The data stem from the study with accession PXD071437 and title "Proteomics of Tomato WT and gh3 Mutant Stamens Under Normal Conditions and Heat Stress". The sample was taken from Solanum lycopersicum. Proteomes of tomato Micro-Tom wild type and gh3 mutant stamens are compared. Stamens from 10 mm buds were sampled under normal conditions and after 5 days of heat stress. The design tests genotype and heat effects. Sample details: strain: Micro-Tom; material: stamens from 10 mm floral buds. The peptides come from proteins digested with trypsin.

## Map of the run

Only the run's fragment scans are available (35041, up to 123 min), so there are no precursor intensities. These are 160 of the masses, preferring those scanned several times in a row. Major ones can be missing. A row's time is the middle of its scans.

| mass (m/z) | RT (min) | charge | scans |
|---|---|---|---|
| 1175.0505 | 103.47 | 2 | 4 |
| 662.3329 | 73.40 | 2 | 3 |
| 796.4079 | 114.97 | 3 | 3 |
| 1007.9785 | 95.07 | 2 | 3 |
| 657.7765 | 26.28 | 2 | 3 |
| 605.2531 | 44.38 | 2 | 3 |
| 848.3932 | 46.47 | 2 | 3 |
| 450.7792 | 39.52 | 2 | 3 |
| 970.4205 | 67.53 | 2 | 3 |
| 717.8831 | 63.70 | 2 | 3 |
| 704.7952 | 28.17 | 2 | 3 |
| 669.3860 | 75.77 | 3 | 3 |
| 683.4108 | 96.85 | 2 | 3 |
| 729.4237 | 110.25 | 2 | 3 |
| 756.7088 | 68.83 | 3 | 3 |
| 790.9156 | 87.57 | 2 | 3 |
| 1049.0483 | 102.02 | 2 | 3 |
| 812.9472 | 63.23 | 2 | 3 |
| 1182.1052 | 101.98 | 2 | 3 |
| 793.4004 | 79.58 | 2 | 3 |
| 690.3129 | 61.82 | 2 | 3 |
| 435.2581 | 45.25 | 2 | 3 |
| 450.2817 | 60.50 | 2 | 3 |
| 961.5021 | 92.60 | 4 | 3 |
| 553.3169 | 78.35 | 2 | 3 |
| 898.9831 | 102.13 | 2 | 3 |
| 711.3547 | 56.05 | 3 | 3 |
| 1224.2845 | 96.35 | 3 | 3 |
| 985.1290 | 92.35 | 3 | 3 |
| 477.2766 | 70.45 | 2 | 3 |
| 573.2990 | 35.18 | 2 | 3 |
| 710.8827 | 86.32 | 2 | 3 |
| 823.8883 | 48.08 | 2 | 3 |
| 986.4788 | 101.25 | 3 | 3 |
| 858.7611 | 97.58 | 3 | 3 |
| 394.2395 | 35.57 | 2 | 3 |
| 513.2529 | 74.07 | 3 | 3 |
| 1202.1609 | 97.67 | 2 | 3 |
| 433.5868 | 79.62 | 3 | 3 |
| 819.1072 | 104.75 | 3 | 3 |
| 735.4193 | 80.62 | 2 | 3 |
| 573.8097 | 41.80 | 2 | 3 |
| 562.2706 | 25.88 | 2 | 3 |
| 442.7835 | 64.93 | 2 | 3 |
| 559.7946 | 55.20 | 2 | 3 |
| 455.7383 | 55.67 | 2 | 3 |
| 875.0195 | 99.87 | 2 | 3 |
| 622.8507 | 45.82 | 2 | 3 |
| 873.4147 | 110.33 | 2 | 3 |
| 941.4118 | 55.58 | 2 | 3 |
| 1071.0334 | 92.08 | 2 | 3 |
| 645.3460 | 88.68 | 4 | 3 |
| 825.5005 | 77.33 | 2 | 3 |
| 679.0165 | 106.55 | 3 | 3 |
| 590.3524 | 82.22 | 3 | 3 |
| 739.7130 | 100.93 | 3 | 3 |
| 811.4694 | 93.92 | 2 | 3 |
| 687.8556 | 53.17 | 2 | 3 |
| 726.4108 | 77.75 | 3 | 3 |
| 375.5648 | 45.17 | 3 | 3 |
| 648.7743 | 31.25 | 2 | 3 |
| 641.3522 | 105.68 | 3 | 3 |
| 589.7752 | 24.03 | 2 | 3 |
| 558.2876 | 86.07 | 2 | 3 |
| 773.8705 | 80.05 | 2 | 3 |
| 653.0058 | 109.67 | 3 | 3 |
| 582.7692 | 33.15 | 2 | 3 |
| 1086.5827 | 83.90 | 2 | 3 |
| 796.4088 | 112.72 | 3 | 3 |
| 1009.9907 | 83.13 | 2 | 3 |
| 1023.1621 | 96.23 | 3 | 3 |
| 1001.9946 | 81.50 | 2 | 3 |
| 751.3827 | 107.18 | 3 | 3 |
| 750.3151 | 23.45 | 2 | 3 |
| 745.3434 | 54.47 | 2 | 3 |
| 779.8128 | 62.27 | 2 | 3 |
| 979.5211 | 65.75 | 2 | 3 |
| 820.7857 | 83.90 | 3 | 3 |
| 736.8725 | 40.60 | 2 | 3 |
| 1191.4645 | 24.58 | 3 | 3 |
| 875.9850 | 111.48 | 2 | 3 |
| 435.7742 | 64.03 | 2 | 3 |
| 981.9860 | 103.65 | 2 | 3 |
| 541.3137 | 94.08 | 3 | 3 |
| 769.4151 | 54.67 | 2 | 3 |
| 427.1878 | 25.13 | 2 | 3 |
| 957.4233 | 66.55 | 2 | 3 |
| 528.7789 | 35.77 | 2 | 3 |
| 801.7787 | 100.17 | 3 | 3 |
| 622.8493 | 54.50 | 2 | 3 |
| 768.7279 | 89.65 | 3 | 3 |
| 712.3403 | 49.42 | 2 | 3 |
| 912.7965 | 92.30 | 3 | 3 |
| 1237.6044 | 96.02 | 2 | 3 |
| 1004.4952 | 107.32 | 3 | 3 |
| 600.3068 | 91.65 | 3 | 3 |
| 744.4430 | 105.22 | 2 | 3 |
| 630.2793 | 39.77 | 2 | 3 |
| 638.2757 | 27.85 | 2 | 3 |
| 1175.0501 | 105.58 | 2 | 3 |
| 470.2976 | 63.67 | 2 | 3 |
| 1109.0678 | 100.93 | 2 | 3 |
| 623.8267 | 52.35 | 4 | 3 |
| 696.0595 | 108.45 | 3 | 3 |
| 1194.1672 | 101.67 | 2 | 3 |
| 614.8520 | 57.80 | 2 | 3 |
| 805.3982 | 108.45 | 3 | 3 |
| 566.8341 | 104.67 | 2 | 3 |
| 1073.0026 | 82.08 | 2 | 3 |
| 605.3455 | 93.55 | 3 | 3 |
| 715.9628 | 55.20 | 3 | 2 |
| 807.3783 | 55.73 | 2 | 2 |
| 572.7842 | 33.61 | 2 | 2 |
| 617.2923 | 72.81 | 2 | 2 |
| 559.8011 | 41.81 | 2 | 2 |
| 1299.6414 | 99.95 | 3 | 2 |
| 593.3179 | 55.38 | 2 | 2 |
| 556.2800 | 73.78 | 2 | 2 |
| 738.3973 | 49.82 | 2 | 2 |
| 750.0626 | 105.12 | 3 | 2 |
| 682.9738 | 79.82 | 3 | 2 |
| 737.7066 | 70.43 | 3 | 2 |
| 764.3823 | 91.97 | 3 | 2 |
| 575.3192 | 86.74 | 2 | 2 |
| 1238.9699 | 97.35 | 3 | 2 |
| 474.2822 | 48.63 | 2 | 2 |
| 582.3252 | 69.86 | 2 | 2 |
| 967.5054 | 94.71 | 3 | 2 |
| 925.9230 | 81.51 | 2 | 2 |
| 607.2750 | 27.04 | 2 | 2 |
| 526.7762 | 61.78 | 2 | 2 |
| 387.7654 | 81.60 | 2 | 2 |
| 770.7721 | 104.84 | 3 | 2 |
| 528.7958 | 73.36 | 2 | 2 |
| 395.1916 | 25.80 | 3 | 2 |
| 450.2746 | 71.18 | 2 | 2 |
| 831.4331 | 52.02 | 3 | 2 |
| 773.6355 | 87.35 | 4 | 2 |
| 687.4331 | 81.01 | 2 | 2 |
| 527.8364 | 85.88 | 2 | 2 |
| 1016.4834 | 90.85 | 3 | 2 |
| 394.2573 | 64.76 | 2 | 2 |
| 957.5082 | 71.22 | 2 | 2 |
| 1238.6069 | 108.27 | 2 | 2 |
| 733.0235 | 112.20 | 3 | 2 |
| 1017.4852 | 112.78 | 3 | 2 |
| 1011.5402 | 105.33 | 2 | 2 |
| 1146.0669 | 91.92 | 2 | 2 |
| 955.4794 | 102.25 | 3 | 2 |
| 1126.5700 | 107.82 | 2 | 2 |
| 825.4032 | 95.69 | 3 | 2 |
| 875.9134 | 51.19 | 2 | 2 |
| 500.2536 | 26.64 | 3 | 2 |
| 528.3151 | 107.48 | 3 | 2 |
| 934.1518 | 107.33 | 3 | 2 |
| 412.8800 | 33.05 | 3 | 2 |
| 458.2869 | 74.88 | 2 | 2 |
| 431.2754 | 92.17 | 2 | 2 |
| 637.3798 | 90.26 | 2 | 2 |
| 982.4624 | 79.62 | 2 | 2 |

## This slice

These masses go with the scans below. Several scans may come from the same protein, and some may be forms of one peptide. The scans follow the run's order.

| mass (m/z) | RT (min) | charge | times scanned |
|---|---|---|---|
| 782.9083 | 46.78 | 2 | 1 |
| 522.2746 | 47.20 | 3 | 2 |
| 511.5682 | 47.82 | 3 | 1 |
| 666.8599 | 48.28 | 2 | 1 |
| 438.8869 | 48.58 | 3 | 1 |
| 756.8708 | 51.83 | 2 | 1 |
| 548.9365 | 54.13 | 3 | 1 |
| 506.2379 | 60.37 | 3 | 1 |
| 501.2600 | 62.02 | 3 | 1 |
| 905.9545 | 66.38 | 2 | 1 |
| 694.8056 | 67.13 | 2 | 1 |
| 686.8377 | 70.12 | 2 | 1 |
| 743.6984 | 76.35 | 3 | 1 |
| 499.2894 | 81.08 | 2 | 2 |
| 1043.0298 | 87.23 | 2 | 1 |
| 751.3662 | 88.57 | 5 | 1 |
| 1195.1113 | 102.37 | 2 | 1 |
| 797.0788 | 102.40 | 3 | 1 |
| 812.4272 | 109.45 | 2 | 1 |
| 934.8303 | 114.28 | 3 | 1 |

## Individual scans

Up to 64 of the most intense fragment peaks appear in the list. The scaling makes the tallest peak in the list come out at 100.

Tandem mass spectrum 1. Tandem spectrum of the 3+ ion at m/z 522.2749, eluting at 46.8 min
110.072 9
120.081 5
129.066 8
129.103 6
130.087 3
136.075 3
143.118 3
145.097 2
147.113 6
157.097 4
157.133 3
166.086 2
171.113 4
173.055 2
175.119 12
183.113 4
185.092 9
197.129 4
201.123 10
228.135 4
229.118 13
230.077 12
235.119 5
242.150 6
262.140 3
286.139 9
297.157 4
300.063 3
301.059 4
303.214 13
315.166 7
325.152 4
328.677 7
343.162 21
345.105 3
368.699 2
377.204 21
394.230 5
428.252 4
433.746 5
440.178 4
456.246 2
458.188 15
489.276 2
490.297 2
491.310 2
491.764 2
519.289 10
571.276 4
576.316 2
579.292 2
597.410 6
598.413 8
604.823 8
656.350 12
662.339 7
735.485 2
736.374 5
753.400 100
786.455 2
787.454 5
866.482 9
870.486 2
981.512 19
Proposed sequence: GALDGGLDIPHSEKR
ID confidence: fair
Competing matches: GALDGGIDIPHSEKR [speculative]
The I/L forms fit the peaks equally well.
Marked peaks, taking the likeliest candidate: 110.072 = immonium H; 129.066 = b2; 143.118 = internal-GL-CO; 171.113 = internal-GL; 173.055 = internal-DG; 175.119 = y1; 201.123 = internal-LD-CO; 228.135 = internal-GGL; 229.118 = internal-LD; 230.077 = internal-DGG; 235.119 = internal-PH; 242.150 = b3; 286.139 = internal-LDG; 303.214 = y2; 328.677 = y5++; 343.162 = internal-LDGG; 377.204 = y6++; 433.746 = y7++; 519.289 = y4; 576.316 = y10++; 579.292 = internal-PHSEK; 604.823 = y11++; 656.350 = y5; 662.339 = y12++; 736.374 = y6-NH3; 753.400 = y6; 866.482 = y7; 981.512 = y8

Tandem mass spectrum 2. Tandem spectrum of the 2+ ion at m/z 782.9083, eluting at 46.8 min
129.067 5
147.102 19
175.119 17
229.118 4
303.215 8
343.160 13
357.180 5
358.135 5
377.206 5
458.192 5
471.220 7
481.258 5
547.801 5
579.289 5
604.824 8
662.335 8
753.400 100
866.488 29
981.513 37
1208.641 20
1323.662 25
Proposed sequence: GALDGGLDIPHSEKR
ID confidence: fair
Competing matches: GALDGGIDIPHSEKR [speculative]
The I/L forms fit the peaks equally well.
Marked peaks, taking the likeliest candidate: 129.067 = b2; 175.119 = y1; 229.118 = internal-LD; 303.215 = y2; 343.160 = internal-LDGG; 357.180 = b4; 471.220 = b6; 547.801 = y9++; 579.289 = internal-PHSEK; 604.824 = y11++; 662.335 = y12++; 753.400 = y6; 866.488 = y7; 981.513 = y8; 1208.641 = y11; 1323.662 = y12

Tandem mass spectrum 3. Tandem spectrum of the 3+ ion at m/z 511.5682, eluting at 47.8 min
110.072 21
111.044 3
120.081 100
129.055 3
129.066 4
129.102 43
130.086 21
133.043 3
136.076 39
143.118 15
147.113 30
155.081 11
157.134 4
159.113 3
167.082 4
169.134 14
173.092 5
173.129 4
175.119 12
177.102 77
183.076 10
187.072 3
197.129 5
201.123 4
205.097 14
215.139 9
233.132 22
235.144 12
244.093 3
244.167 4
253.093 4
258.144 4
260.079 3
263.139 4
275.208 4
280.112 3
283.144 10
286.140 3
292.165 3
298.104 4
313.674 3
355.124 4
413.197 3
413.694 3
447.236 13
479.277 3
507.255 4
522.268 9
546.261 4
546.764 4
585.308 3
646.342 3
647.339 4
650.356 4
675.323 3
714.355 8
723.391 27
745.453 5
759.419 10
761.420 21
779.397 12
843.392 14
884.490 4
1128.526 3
Proposed sequence: GFEADGLEEM(+15.99)YKK
ID confidence: firm
Competing matches: none
Marked peaks: 120.081 = immonium F; 129.102 = y1-H2O; 130.086 = y1-NH3; 136.076 = immonium Y; 147.113 = y1; 177.102 = a2; 187.072 = internal-AD; 205.097 = b2; 244.093 = internal-ADG; 275.208 = y2; 286.140 = internal-DGL; 292.165 = internal-YK; 413.197 = y6-H2O++; 507.255 = y8++; 585.308 = y4; 650.356 = y5-CH4SO; 714.355 = y5; 779.397 = y6-CH4SO; 843.392 = y6; 1128.526 = y9

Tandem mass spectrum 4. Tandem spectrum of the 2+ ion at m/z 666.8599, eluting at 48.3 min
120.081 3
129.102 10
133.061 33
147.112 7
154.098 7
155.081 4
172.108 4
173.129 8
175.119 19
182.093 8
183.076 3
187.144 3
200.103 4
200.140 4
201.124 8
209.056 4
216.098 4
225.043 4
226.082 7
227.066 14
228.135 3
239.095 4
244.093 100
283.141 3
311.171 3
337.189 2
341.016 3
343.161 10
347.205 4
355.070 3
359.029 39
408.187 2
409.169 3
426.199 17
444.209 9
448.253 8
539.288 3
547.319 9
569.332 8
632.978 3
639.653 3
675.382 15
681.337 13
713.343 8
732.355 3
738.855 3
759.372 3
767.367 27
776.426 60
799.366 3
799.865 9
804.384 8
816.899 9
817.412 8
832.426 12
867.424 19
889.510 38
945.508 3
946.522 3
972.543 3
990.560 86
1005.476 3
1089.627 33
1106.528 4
Proposed sequence: DQVTITQVTTAR
ID confidence: firm
Competing matches: none
Marked peaks: 173.129 = internal-VT-CO; 175.119 = y1; 200.140 = internal-QV-CO; 201.124 = internal-VT; 216.098 = a2; 226.082 = b2-H2O; 227.066 = b2-NH3; 228.135 = internal-QV; 244.093 = b2; 343.161 = b3; 347.205 = y3; 426.199 = b4-H2O; 444.209 = b4; 448.253 = y4; 539.288 = b5-H2O; 547.319 = y5; 675.382 = y6; 776.426 = y7; 889.510 = y8; 972.543 = y9-H2O; 990.560 = y9; 1089.627 = y10

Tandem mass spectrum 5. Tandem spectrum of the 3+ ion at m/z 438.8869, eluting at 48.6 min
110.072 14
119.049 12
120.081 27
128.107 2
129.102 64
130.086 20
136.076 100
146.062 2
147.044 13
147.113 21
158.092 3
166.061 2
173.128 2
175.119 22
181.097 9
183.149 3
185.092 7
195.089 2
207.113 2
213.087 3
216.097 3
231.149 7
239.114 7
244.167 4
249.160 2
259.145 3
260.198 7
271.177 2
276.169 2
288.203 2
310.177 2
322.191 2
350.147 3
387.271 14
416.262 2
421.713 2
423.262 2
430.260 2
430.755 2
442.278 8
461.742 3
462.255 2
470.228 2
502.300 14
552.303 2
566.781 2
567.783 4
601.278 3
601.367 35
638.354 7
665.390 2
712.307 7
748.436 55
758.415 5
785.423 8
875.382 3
Proposed sequence: YQTHFSQYIK
ID confidence: firm
Competing matches: none
Marked peaks: 110.072 = immonium H; 120.081 = immonium F; 129.102 = y1-H2O; 130.086 = y1-NH3; 136.076 = immonium Y; 147.113 = y1; 260.198 = y2; 423.262 = y3; 461.742 = y7++; 567.783 = y9-NH3++; 638.354 = y5; 785.423 = y6

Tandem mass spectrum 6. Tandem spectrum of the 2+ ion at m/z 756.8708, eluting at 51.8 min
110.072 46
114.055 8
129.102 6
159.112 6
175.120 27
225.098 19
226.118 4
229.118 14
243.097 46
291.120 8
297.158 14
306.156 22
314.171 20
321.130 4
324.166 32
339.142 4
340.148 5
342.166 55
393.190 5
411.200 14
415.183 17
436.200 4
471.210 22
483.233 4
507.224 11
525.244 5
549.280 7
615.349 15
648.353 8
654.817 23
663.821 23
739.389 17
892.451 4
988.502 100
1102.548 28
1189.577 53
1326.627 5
Proposed sequence: SVHSNPGWVITC(+57.02)R
ID confidence: firm
Competing matches: none
Marked peaks: 110.072 = immonium H; 159.112 = a2; 175.120 = y1; 225.098 = internal-HS; 306.156 = b3-H2O; 321.130 = internal-HSN-H2O; 324.166 = b3; 339.142 = internal-HSN; 393.190 = b4-H2O; 411.200 = b4; 436.200 = y3; 507.224 = b5-H2O; 525.244 = b5; 549.280 = y4; 648.353 = y5; 654.817 = y11-H2O++; 663.821 = y11++; 988.502 = y8; 1102.548 = y9; 1189.577 = y10; 1326.627 = y11

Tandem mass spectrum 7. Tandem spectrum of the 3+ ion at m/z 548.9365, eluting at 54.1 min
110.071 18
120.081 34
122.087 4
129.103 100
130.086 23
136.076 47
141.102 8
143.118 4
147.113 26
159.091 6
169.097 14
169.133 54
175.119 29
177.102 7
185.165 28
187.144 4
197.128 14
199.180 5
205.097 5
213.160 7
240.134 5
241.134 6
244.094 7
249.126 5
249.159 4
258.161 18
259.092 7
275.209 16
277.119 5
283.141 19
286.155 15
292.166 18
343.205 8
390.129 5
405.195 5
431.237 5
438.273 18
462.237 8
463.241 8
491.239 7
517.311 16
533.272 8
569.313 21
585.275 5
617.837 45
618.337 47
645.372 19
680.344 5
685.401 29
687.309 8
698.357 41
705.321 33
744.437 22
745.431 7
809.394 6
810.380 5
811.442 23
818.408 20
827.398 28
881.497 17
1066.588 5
Proposed sequence: KGFEADGLEEMYKK
ID confidence: firm
Competing matches: none
Marked peaks: 120.081 = immonium F; 129.103 = y1-H2O; 130.086 = y1-NH3; 136.076 = immonium Y; 147.113 = y1; 169.097 = b2-NH3; 244.094 = internal-ADG; 275.209 = y2; 405.195 = y6-H2O++; 438.273 = y3; 462.237 = b4; 533.272 = b5; 569.313 = y4; 680.344 = y5-H2O; 687.309 = b7-H2O; 698.357 = y5; 705.321 = b7; 809.394 = y6-H2O; 810.380 = y6-NH3; 818.408 = b8; 827.398 = y6
Likely interfering peptide: VLPVPANAHVTIQQR, charge 3, m/z 548.32; its peaks: 175.119 = y1; 213.160 = b2; 431.237 = y3; 645.372 = y5; 744.437 = y6; 881.497 = y7

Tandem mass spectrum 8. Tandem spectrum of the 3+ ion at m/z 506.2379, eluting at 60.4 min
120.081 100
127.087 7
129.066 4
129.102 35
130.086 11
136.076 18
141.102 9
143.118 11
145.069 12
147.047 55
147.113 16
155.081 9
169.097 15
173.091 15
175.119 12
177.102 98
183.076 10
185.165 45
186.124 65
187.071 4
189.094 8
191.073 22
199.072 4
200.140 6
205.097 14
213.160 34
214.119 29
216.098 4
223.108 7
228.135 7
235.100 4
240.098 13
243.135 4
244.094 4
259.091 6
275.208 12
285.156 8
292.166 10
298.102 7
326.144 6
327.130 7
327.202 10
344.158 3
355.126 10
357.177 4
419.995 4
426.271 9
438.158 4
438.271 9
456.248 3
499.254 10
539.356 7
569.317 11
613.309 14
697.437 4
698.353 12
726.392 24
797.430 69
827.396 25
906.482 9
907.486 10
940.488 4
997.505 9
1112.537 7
Relative to scan 3, this peptide measures about 15.99 Da lighter. Recurring here: that scan's b2, y1 and y2. Shifted by that mass, divided by the ion's charge: that scan's y4 to 569.317, y5 to 698.353, y6 to 827.396, y8++ to 499.254, y9 to 1112.537.
Proposed sequence: GFEADGLEEMYKK
ID confidence: firm
Competing matches: none
Marked peaks: 120.081 = immonium F; 129.102 = y1-H2O; 130.086 = y1-NH3; 136.076 = immonium Y; 147.113 = y1; 177.102 = a2; 205.097 = b2; 244.094 = internal-ADG; 275.208 = y2; 285.156 = y4++; 357.177 = internal-ADGL; 438.271 = y3; 499.254 = y8++; 569.317 = y4; 698.353 = y5; 827.396 = y6; 940.488 = y7; 997.505 = y8; 1112.537 = y9

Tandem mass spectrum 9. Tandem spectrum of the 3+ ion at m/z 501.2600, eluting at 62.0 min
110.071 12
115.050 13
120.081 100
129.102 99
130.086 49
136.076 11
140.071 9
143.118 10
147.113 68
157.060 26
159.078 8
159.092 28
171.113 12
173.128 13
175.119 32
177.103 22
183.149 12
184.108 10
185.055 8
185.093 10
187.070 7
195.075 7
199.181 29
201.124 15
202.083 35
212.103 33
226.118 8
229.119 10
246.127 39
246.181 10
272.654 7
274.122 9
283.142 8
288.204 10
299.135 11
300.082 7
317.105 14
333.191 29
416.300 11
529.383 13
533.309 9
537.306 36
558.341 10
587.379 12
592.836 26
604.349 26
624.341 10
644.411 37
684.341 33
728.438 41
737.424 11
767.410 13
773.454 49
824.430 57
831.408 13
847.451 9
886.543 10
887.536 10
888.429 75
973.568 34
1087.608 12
Proposed sequence: SNDPNSLEDILRK selected as M+1
ID confidence: firm
Competing matches: none
Marked peaks: 129.102 = y1-H2O; 130.086 = y1-NH3; 147.113 = y1; 185.055 = b2-NH3; 202.083 = b2; 299.135 = internal-PNS; 300.082 = b3-NH3; 317.105 = b3; 416.300 = y3; 529.383 = y4; 592.836 = y10++; 644.411 = y5; 773.454 = y6; 886.543 = y7; 973.568 = y8; 1087.608 = y9

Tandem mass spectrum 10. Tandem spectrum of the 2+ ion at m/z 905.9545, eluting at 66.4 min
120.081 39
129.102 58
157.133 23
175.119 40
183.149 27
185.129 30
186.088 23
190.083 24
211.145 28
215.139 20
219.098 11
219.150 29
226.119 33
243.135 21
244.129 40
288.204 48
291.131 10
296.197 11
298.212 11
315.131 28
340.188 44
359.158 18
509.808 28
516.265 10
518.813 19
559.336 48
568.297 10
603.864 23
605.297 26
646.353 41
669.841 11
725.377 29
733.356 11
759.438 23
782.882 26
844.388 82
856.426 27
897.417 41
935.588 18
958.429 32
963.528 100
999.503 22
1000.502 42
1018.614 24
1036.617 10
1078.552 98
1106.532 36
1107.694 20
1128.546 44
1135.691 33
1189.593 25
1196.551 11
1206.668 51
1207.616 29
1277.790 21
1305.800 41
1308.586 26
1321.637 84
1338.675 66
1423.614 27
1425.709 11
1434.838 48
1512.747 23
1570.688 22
Proposed sequence: no reliable match

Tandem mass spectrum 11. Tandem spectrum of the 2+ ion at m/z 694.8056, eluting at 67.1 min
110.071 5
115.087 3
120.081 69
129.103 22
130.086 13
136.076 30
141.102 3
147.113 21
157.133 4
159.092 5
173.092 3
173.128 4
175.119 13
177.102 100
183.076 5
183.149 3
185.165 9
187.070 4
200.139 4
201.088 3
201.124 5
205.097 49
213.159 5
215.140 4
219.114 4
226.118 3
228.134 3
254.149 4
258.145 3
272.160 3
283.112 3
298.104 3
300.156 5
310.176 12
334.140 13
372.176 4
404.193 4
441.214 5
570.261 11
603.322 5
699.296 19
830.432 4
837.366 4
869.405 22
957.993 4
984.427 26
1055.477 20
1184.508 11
Against scan 8, the neutral mass is about 128.10 Da lighter. The peaks in common include scan 8's b2 and y1. Shifted by that mass: that scan's y3 to 310.176 (y2 here), y4 to 441.214 (y3 here), y5 to 570.261 (y4 here), y6 to 699.296 (y5 here), y8 to 869.405 (y7 here).
Proposed sequence: GFEADGLEEMYK
ID confidence: firm
Competing matches: none
Marked peaks: 120.081 = immonium F; 129.103 = y1-H2O; 130.086 = y1-NH3; 136.076 = immonium Y; 147.113 = y1; 173.092 = internal-EA-CO; 177.102 = a2; 183.076 = internal-EA-H2O; 187.070 = internal-AD; 201.088 = internal-EA; 205.097 = b2; 300.156 = internal-GLE; 310.176 = y2; 334.140 = b3; 372.176 = internal-LEE; 441.214 = y3; 570.261 = y4; 699.296 = y5; 869.405 = y7; 984.427 = y8; 1055.477 = y9; 1184.508 = y10

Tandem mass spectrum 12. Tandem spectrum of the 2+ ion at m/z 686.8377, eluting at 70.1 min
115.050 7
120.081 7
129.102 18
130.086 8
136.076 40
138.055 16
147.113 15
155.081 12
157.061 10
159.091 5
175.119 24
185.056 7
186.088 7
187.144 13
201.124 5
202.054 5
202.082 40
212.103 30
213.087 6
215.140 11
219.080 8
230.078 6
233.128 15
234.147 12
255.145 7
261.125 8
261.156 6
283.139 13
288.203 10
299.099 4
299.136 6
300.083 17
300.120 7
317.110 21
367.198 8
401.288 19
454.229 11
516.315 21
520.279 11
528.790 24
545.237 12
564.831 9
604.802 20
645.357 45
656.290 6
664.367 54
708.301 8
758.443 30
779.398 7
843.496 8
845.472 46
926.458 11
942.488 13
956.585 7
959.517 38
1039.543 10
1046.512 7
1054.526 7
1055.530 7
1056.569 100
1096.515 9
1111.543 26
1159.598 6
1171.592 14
Proposed sequence: SNDPNSLEDILR
ID confidence: firm
Competing matches: none
Marked peaks: 175.119 = y1; 185.056 = b2-NH3; 201.124 = internal-SL; 202.082 = b2; 212.103 = internal-PN; 213.087 = internal-DP; 230.078 = internal-ND; 288.203 = y2; 299.099 = b3-H2O; 299.136 = internal-PNS; 300.083 = b3-NH3; 317.110 = b3; 401.288 = y3; 516.315 = y4; 520.279 = y9-NH3++; 528.790 = y9++; 645.357 = y5; 656.290 = internal-PNSLED; 758.443 = y6; 845.472 = y7; 942.488 = y8-NH3; 959.517 = y8; 1039.543 = y9-NH3; 1056.569 = y9; 1171.592 = y10

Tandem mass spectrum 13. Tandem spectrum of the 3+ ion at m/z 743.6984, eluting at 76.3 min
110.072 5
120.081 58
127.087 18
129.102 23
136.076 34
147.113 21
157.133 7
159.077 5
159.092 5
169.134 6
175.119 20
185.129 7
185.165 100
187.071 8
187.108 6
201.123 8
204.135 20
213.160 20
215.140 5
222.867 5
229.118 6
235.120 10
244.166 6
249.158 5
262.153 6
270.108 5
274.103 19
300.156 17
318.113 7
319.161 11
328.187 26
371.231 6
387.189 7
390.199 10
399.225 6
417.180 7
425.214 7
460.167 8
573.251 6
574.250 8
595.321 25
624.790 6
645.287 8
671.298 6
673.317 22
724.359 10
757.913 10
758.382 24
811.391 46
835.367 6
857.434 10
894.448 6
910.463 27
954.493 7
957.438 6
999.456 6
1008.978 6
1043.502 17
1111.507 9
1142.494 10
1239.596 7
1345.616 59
Proposed sequence: KDSNEALVADFEVSEGIYSR
ID confidence: good
Competing matches: none
Marked peaks: 120.081 = immonium F; 136.076 = immonium Y; 175.119 = y1; 262.153 = y2; 274.103 = internal-SEG; 300.156 = internal-EGI; 387.189 = internal-SEGI; 399.225 = internal-LVAD; 425.214 = y3; 574.250 = b5; 595.321 = y5; 645.287 = b6; 724.359 = y6; 758.382 = b7; 811.391 = y7; 857.434 = b8; 910.463 = y8; 1043.502 = b10

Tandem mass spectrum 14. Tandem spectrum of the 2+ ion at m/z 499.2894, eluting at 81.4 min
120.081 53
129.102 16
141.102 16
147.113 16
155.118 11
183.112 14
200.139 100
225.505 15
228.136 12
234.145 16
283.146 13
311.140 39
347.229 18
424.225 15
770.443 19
Proposed sequence: NIFYLISK
ID confidence: good
Competing matches: none
Marked peaks: 120.081 = immonium F; 129.102 = y1-H2O; 147.113 = y1; 200.139 = a2; 228.136 = b2; 234.145 = y2; 283.146 = internal-FY-CO; 311.140 = internal-FY; 347.229 = y3; 424.225 = internal-IFY; 770.443 = y6

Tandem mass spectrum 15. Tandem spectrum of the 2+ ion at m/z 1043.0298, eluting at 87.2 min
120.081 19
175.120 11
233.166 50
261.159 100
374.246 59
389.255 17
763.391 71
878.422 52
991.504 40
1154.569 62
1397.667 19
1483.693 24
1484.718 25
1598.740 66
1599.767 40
Proposed sequence: LFLLDSGGQYIDGTTDITR
ID confidence: firm
Competing matches: none
Marked peaks: 120.081 = immonium F; 175.120 = y1; 233.166 = a2; 261.159 = b2; 374.246 = b3; 389.255 = y3; 763.391 = y7; 878.422 = y8; 991.504 = y9; 1154.569 = y10; 1483.693 = y14; 1598.740 = y15

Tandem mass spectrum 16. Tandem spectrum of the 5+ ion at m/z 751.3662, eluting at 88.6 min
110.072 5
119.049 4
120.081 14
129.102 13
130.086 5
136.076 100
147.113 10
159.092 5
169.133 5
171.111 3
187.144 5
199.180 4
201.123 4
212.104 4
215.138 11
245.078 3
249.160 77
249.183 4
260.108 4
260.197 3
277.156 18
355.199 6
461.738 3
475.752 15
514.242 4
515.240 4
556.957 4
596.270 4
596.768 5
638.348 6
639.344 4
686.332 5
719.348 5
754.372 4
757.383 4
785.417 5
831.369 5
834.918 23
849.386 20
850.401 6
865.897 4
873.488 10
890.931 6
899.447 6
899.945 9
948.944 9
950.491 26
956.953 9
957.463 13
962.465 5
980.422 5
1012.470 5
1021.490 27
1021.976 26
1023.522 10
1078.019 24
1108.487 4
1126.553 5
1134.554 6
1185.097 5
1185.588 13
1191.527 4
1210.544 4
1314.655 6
Relative to scan 5, the neutral mass is about 2438.16 Da heavier. The peaks in common include that scan's y1, y2, y5, y6 and y7++.
Proposed sequence: YIYGGHVATYMQTLIEDEPEKYQTHFSQYIK
ID confidence: firm
Competing matches: none
Marked peaks: 110.072 = immonium H; 120.081 = immonium F; 129.102 = y1-H2O; 130.086 = y1-NH3; 136.076 = immonium Y; 147.113 = y1; 171.111 = internal-VA; 187.144 = internal-TL-CO; 215.138 = internal-TL; 245.078 = internal-ED; 249.160 = a2; 260.108 = internal-MQ; 260.197 = y2; 277.156 = b2; 355.199 = internal-PEK; 461.738 = y7++; 514.242 = internal-QTHF; 556.957 = y13+++; 638.348 = y5; 785.417 = y6; 834.918 = y13++; 890.931 = y14-NH3++; 899.447 = y14++; 899.945 = y14++ isotope; 956.953 = y15++; 962.465 = b9; 1012.470 = y16-H2O++; 1021.490 = y16++; 1023.522 = y8; 1078.019 = y17++; 1134.554 = y18++; 1185.097 = y19++; 1314.655 = y10

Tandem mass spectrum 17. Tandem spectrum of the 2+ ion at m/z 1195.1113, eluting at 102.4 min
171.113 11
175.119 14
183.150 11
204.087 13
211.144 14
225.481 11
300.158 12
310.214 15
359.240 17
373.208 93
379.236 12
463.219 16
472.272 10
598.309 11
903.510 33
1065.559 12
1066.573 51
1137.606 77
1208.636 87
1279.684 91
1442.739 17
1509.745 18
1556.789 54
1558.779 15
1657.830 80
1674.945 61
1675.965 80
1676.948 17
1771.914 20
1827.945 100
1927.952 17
Proposed sequence: YGLEVGLTNYAAAYC(+57.02)TGLLLAR
ID confidence: firm
Competing matches: none
Marked peaks: 171.113 = internal-GL; 175.119 = y1; 300.158 = internal-GLE; 359.240 = y3; 463.219 = b4; 903.510 = y8; 1066.573 = y9; 1137.606 = y10; 1208.636 = y11; 1279.684 = y12; 1442.739 = y13; 1556.789 = y14; 1657.830 = y15; 1827.945 = y17

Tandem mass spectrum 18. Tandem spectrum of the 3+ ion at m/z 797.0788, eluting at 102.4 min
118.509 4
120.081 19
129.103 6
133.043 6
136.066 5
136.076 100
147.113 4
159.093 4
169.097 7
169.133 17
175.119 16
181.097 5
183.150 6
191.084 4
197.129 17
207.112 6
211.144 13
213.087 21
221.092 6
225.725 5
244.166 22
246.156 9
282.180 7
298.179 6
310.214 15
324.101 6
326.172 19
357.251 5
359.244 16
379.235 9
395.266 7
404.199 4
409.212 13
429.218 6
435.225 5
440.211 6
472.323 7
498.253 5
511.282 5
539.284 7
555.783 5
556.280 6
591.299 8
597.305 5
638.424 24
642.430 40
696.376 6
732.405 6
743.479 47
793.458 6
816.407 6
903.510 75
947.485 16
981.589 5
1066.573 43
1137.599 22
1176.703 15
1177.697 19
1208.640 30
Same neutral mass as scan 17, at another charge and at about the same time. Recurring here: scan 17's y1, y3, y8, y9, y10 and y11.
Proposed sequence: YGLEVGLTNYAAAYC(+57.02)TGLLLAR
ID confidence: firm
Competing matches: none
Marked peaks: 133.043 = immonium C(cam); 136.076 = immonium Y; 175.119 = y1; 221.092 = b2; 246.156 = y2; 324.101 = internal-YC(+57.02); 359.244 = y3; 472.323 = y4; 642.430 = y6; 743.479 = y7; 903.510 = y8; 947.485 = b9; 1066.573 = y9; 1137.599 = y10; 1208.640 = y11
Likely interfering peptide: MSPIVSVPDITAPVENVPAILPK, charge 3, m/z 796.45; its peaks: 147.113 = y1; 244.166 = y2; 357.251 = y3; 429.218 = b4; 638.424 = y6; 1176.703 = y11

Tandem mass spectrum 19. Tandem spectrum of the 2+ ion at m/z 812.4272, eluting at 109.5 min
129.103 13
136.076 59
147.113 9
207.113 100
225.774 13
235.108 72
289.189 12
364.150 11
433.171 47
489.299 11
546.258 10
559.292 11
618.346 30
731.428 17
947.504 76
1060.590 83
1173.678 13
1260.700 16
Proposed sequence: AYESILSEIESLAAK
ID confidence: firm
Competing matches: none
Marked peaks: 129.103 = y1-H2O; 136.076 = immonium Y; 147.113 = y1; 207.113 = a2; 235.108 = b2; 289.189 = y3; 364.150 = b3; 433.171 = b4-H2O; 489.299 = y5; 546.258 = b5-H2O; 618.346 = y6; 731.428 = y7; 947.504 = y9; 1060.590 = y10; 1173.678 = y11; 1260.700 = y12

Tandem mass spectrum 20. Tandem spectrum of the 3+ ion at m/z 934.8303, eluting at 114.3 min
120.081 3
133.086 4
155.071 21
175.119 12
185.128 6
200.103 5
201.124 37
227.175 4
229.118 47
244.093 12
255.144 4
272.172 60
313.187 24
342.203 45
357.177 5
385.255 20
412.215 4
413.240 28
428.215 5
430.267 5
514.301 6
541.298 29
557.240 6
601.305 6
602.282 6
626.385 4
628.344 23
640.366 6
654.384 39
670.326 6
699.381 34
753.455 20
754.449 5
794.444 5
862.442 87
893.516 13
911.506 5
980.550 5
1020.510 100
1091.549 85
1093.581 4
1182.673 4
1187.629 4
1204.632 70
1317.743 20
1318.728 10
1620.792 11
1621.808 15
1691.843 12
Proposed sequence: DIIAQIVSASIAGDMILASAYANELPR
ID confidence: firm
Competing matches: none
Marked peaks: 175.119 = y1; 185.128 = internal-IA; 200.103 = internal-AQ; 201.124 = a2; 227.175 = internal-II; 229.118 = b2; 244.093 = internal-NE; 255.144 = y2-NH3; 272.172 = y2; 313.187 = internal-IAQ; 342.203 = b3; 357.177 = internal-NEL; 385.255 = y3; 413.240 = b4; 428.215 = internal-ANEL; 514.301 = y4; 541.298 = b5; 626.385 = a6; 628.344 = y5; 654.384 = b6; 699.381 = y6; 753.455 = b7; 862.442 = y7; 893.516 = b9-H2O; 980.550 = b10-H2O; 1020.510 = y9; 1091.549 = y10; 1182.673 = b12; 1204.632 = y11; 1620.792 = y15; 1621.808 = y15 isotope; 1691.843 = y16

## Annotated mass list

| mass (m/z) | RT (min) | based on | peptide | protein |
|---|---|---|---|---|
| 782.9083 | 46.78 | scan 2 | GALDGGLDIPHSEKR (I or L uncertain) | Large ribosomal subunit protein uL18 C-terminal eukaryotes domain-containing protein (A0A3Q7H274) |
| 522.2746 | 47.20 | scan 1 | GALDGGLDIPHSEKR (I or L uncertain) | Large ribosomal subunit protein uL18 C-terminal eukaryotes domain-containing protein (A0A3Q7H274) |
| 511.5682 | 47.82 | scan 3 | GFEADGLEEM(+15.99)YKK | Large ribosomal subunit protein uL18 C-terminal eukaryotes domain-containing protein (A0A3Q7H274) |
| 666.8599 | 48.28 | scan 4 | DQVTITQVTTAR | Prefoldin subunit 3 (A0A3Q7GK03) |
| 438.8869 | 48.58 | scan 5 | YQTHFSQYIK | Large ribosomal subunit protein uL18 C-terminal eukaryotes domain-containing protein (A0A3Q7H274) |
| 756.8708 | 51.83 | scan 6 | SVHSNPGWVITC(+57.02)R | atp8 |
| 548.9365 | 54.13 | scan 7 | KGFEADGLEEMYKK | Large ribosomal subunit protein uL18 C-terminal eukaryotes domain-containing protein (A0A3Q7H274) |
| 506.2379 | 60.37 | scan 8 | GFEADGLEEMYKK | Large ribosomal subunit protein uL18 C-terminal eukaryotes domain-containing protein (A0A3Q7H274) |
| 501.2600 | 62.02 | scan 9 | SNDPNSLEDILRK selected as M+1 | atp8 |
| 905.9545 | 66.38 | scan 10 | unassigned | - |
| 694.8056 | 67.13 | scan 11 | GFEADGLEEMYK | Large ribosomal subunit protein uL18 C-terminal eukaryotes domain-containing protein (A0A3Q7H274) |
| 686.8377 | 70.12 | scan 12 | SNDPNSLEDILR | atp8 |
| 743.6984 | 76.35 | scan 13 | KDSNEALVADFEVSEGIYSR | Prefoldin subunit 3 (A0A3Q7GK03) |
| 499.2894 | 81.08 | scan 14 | NIFYLISK | atp8 |
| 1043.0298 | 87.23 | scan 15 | LFLLDSGGQYIDGTTDITR | Xaa-Pro aminopeptidase P (A0A3Q7EN07) |
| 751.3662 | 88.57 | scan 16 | YIYGGHVATYMQTLIEDEPEKYQTHFSQYIK | Large ribosomal subunit protein uL18 C-terminal eukaryotes domain-containing protein (A0A3Q7H274) |
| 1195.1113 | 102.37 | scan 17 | YGLEVGLTNYAAAYC(+57.02)TGLLLAR | Large ribosomal subunit protein uL18 C-terminal eukaryotes domain-containing protein (A0A3Q7H274) |
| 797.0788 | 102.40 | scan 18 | YGLEVGLTNYAAAYC(+57.02)TGLLLAR | Large ribosomal subunit protein uL18 C-terminal eukaryotes domain-containing protein (A0A3Q7H274) |
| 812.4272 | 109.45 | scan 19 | AYESILSEIESLAAK | Xaa-Pro aminopeptidase P (A0A3Q7EN07) |
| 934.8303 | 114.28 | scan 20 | DIIAQIVSASIAGDMILASAYANELPR | Large ribosomal subunit protein uL18 C-terminal eukaryotes domain-containing protein (A0A3Q7H274) |

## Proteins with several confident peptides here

- Scans 1, 2, 3, 5, 7, 8, 11, 16, 17, 18 and 20: 8 peptides of Large ribosomal subunit protein uL18 C-terminal eukaryotes domain-containing protein (LOC101262823, A0A3Q7H274). These scans cover residues 59-107, 164-178 and 197-241 of its 301 residues.
- Scans 4 and 13: 2 peptides of Prefoldin subunit 3 (A0A3Q7GK03). These scans cover residues 31-50 and 103-114 of its 134 residues.
- Scans 6, 9, 12 and 14: 4 peptides of H(+)-transporting two-sector ATPase (atp8, A0A290WKU1). These scans cover residues 57-69 and 119-139 of its 156 residues.
- Scans 15 and 19: 2 peptides of Xaa-Pro aminopeptidase P (LOC101268433, A0A3Q7EN07). These scans cover residues 329-343 and 500-518 of its 664 residues.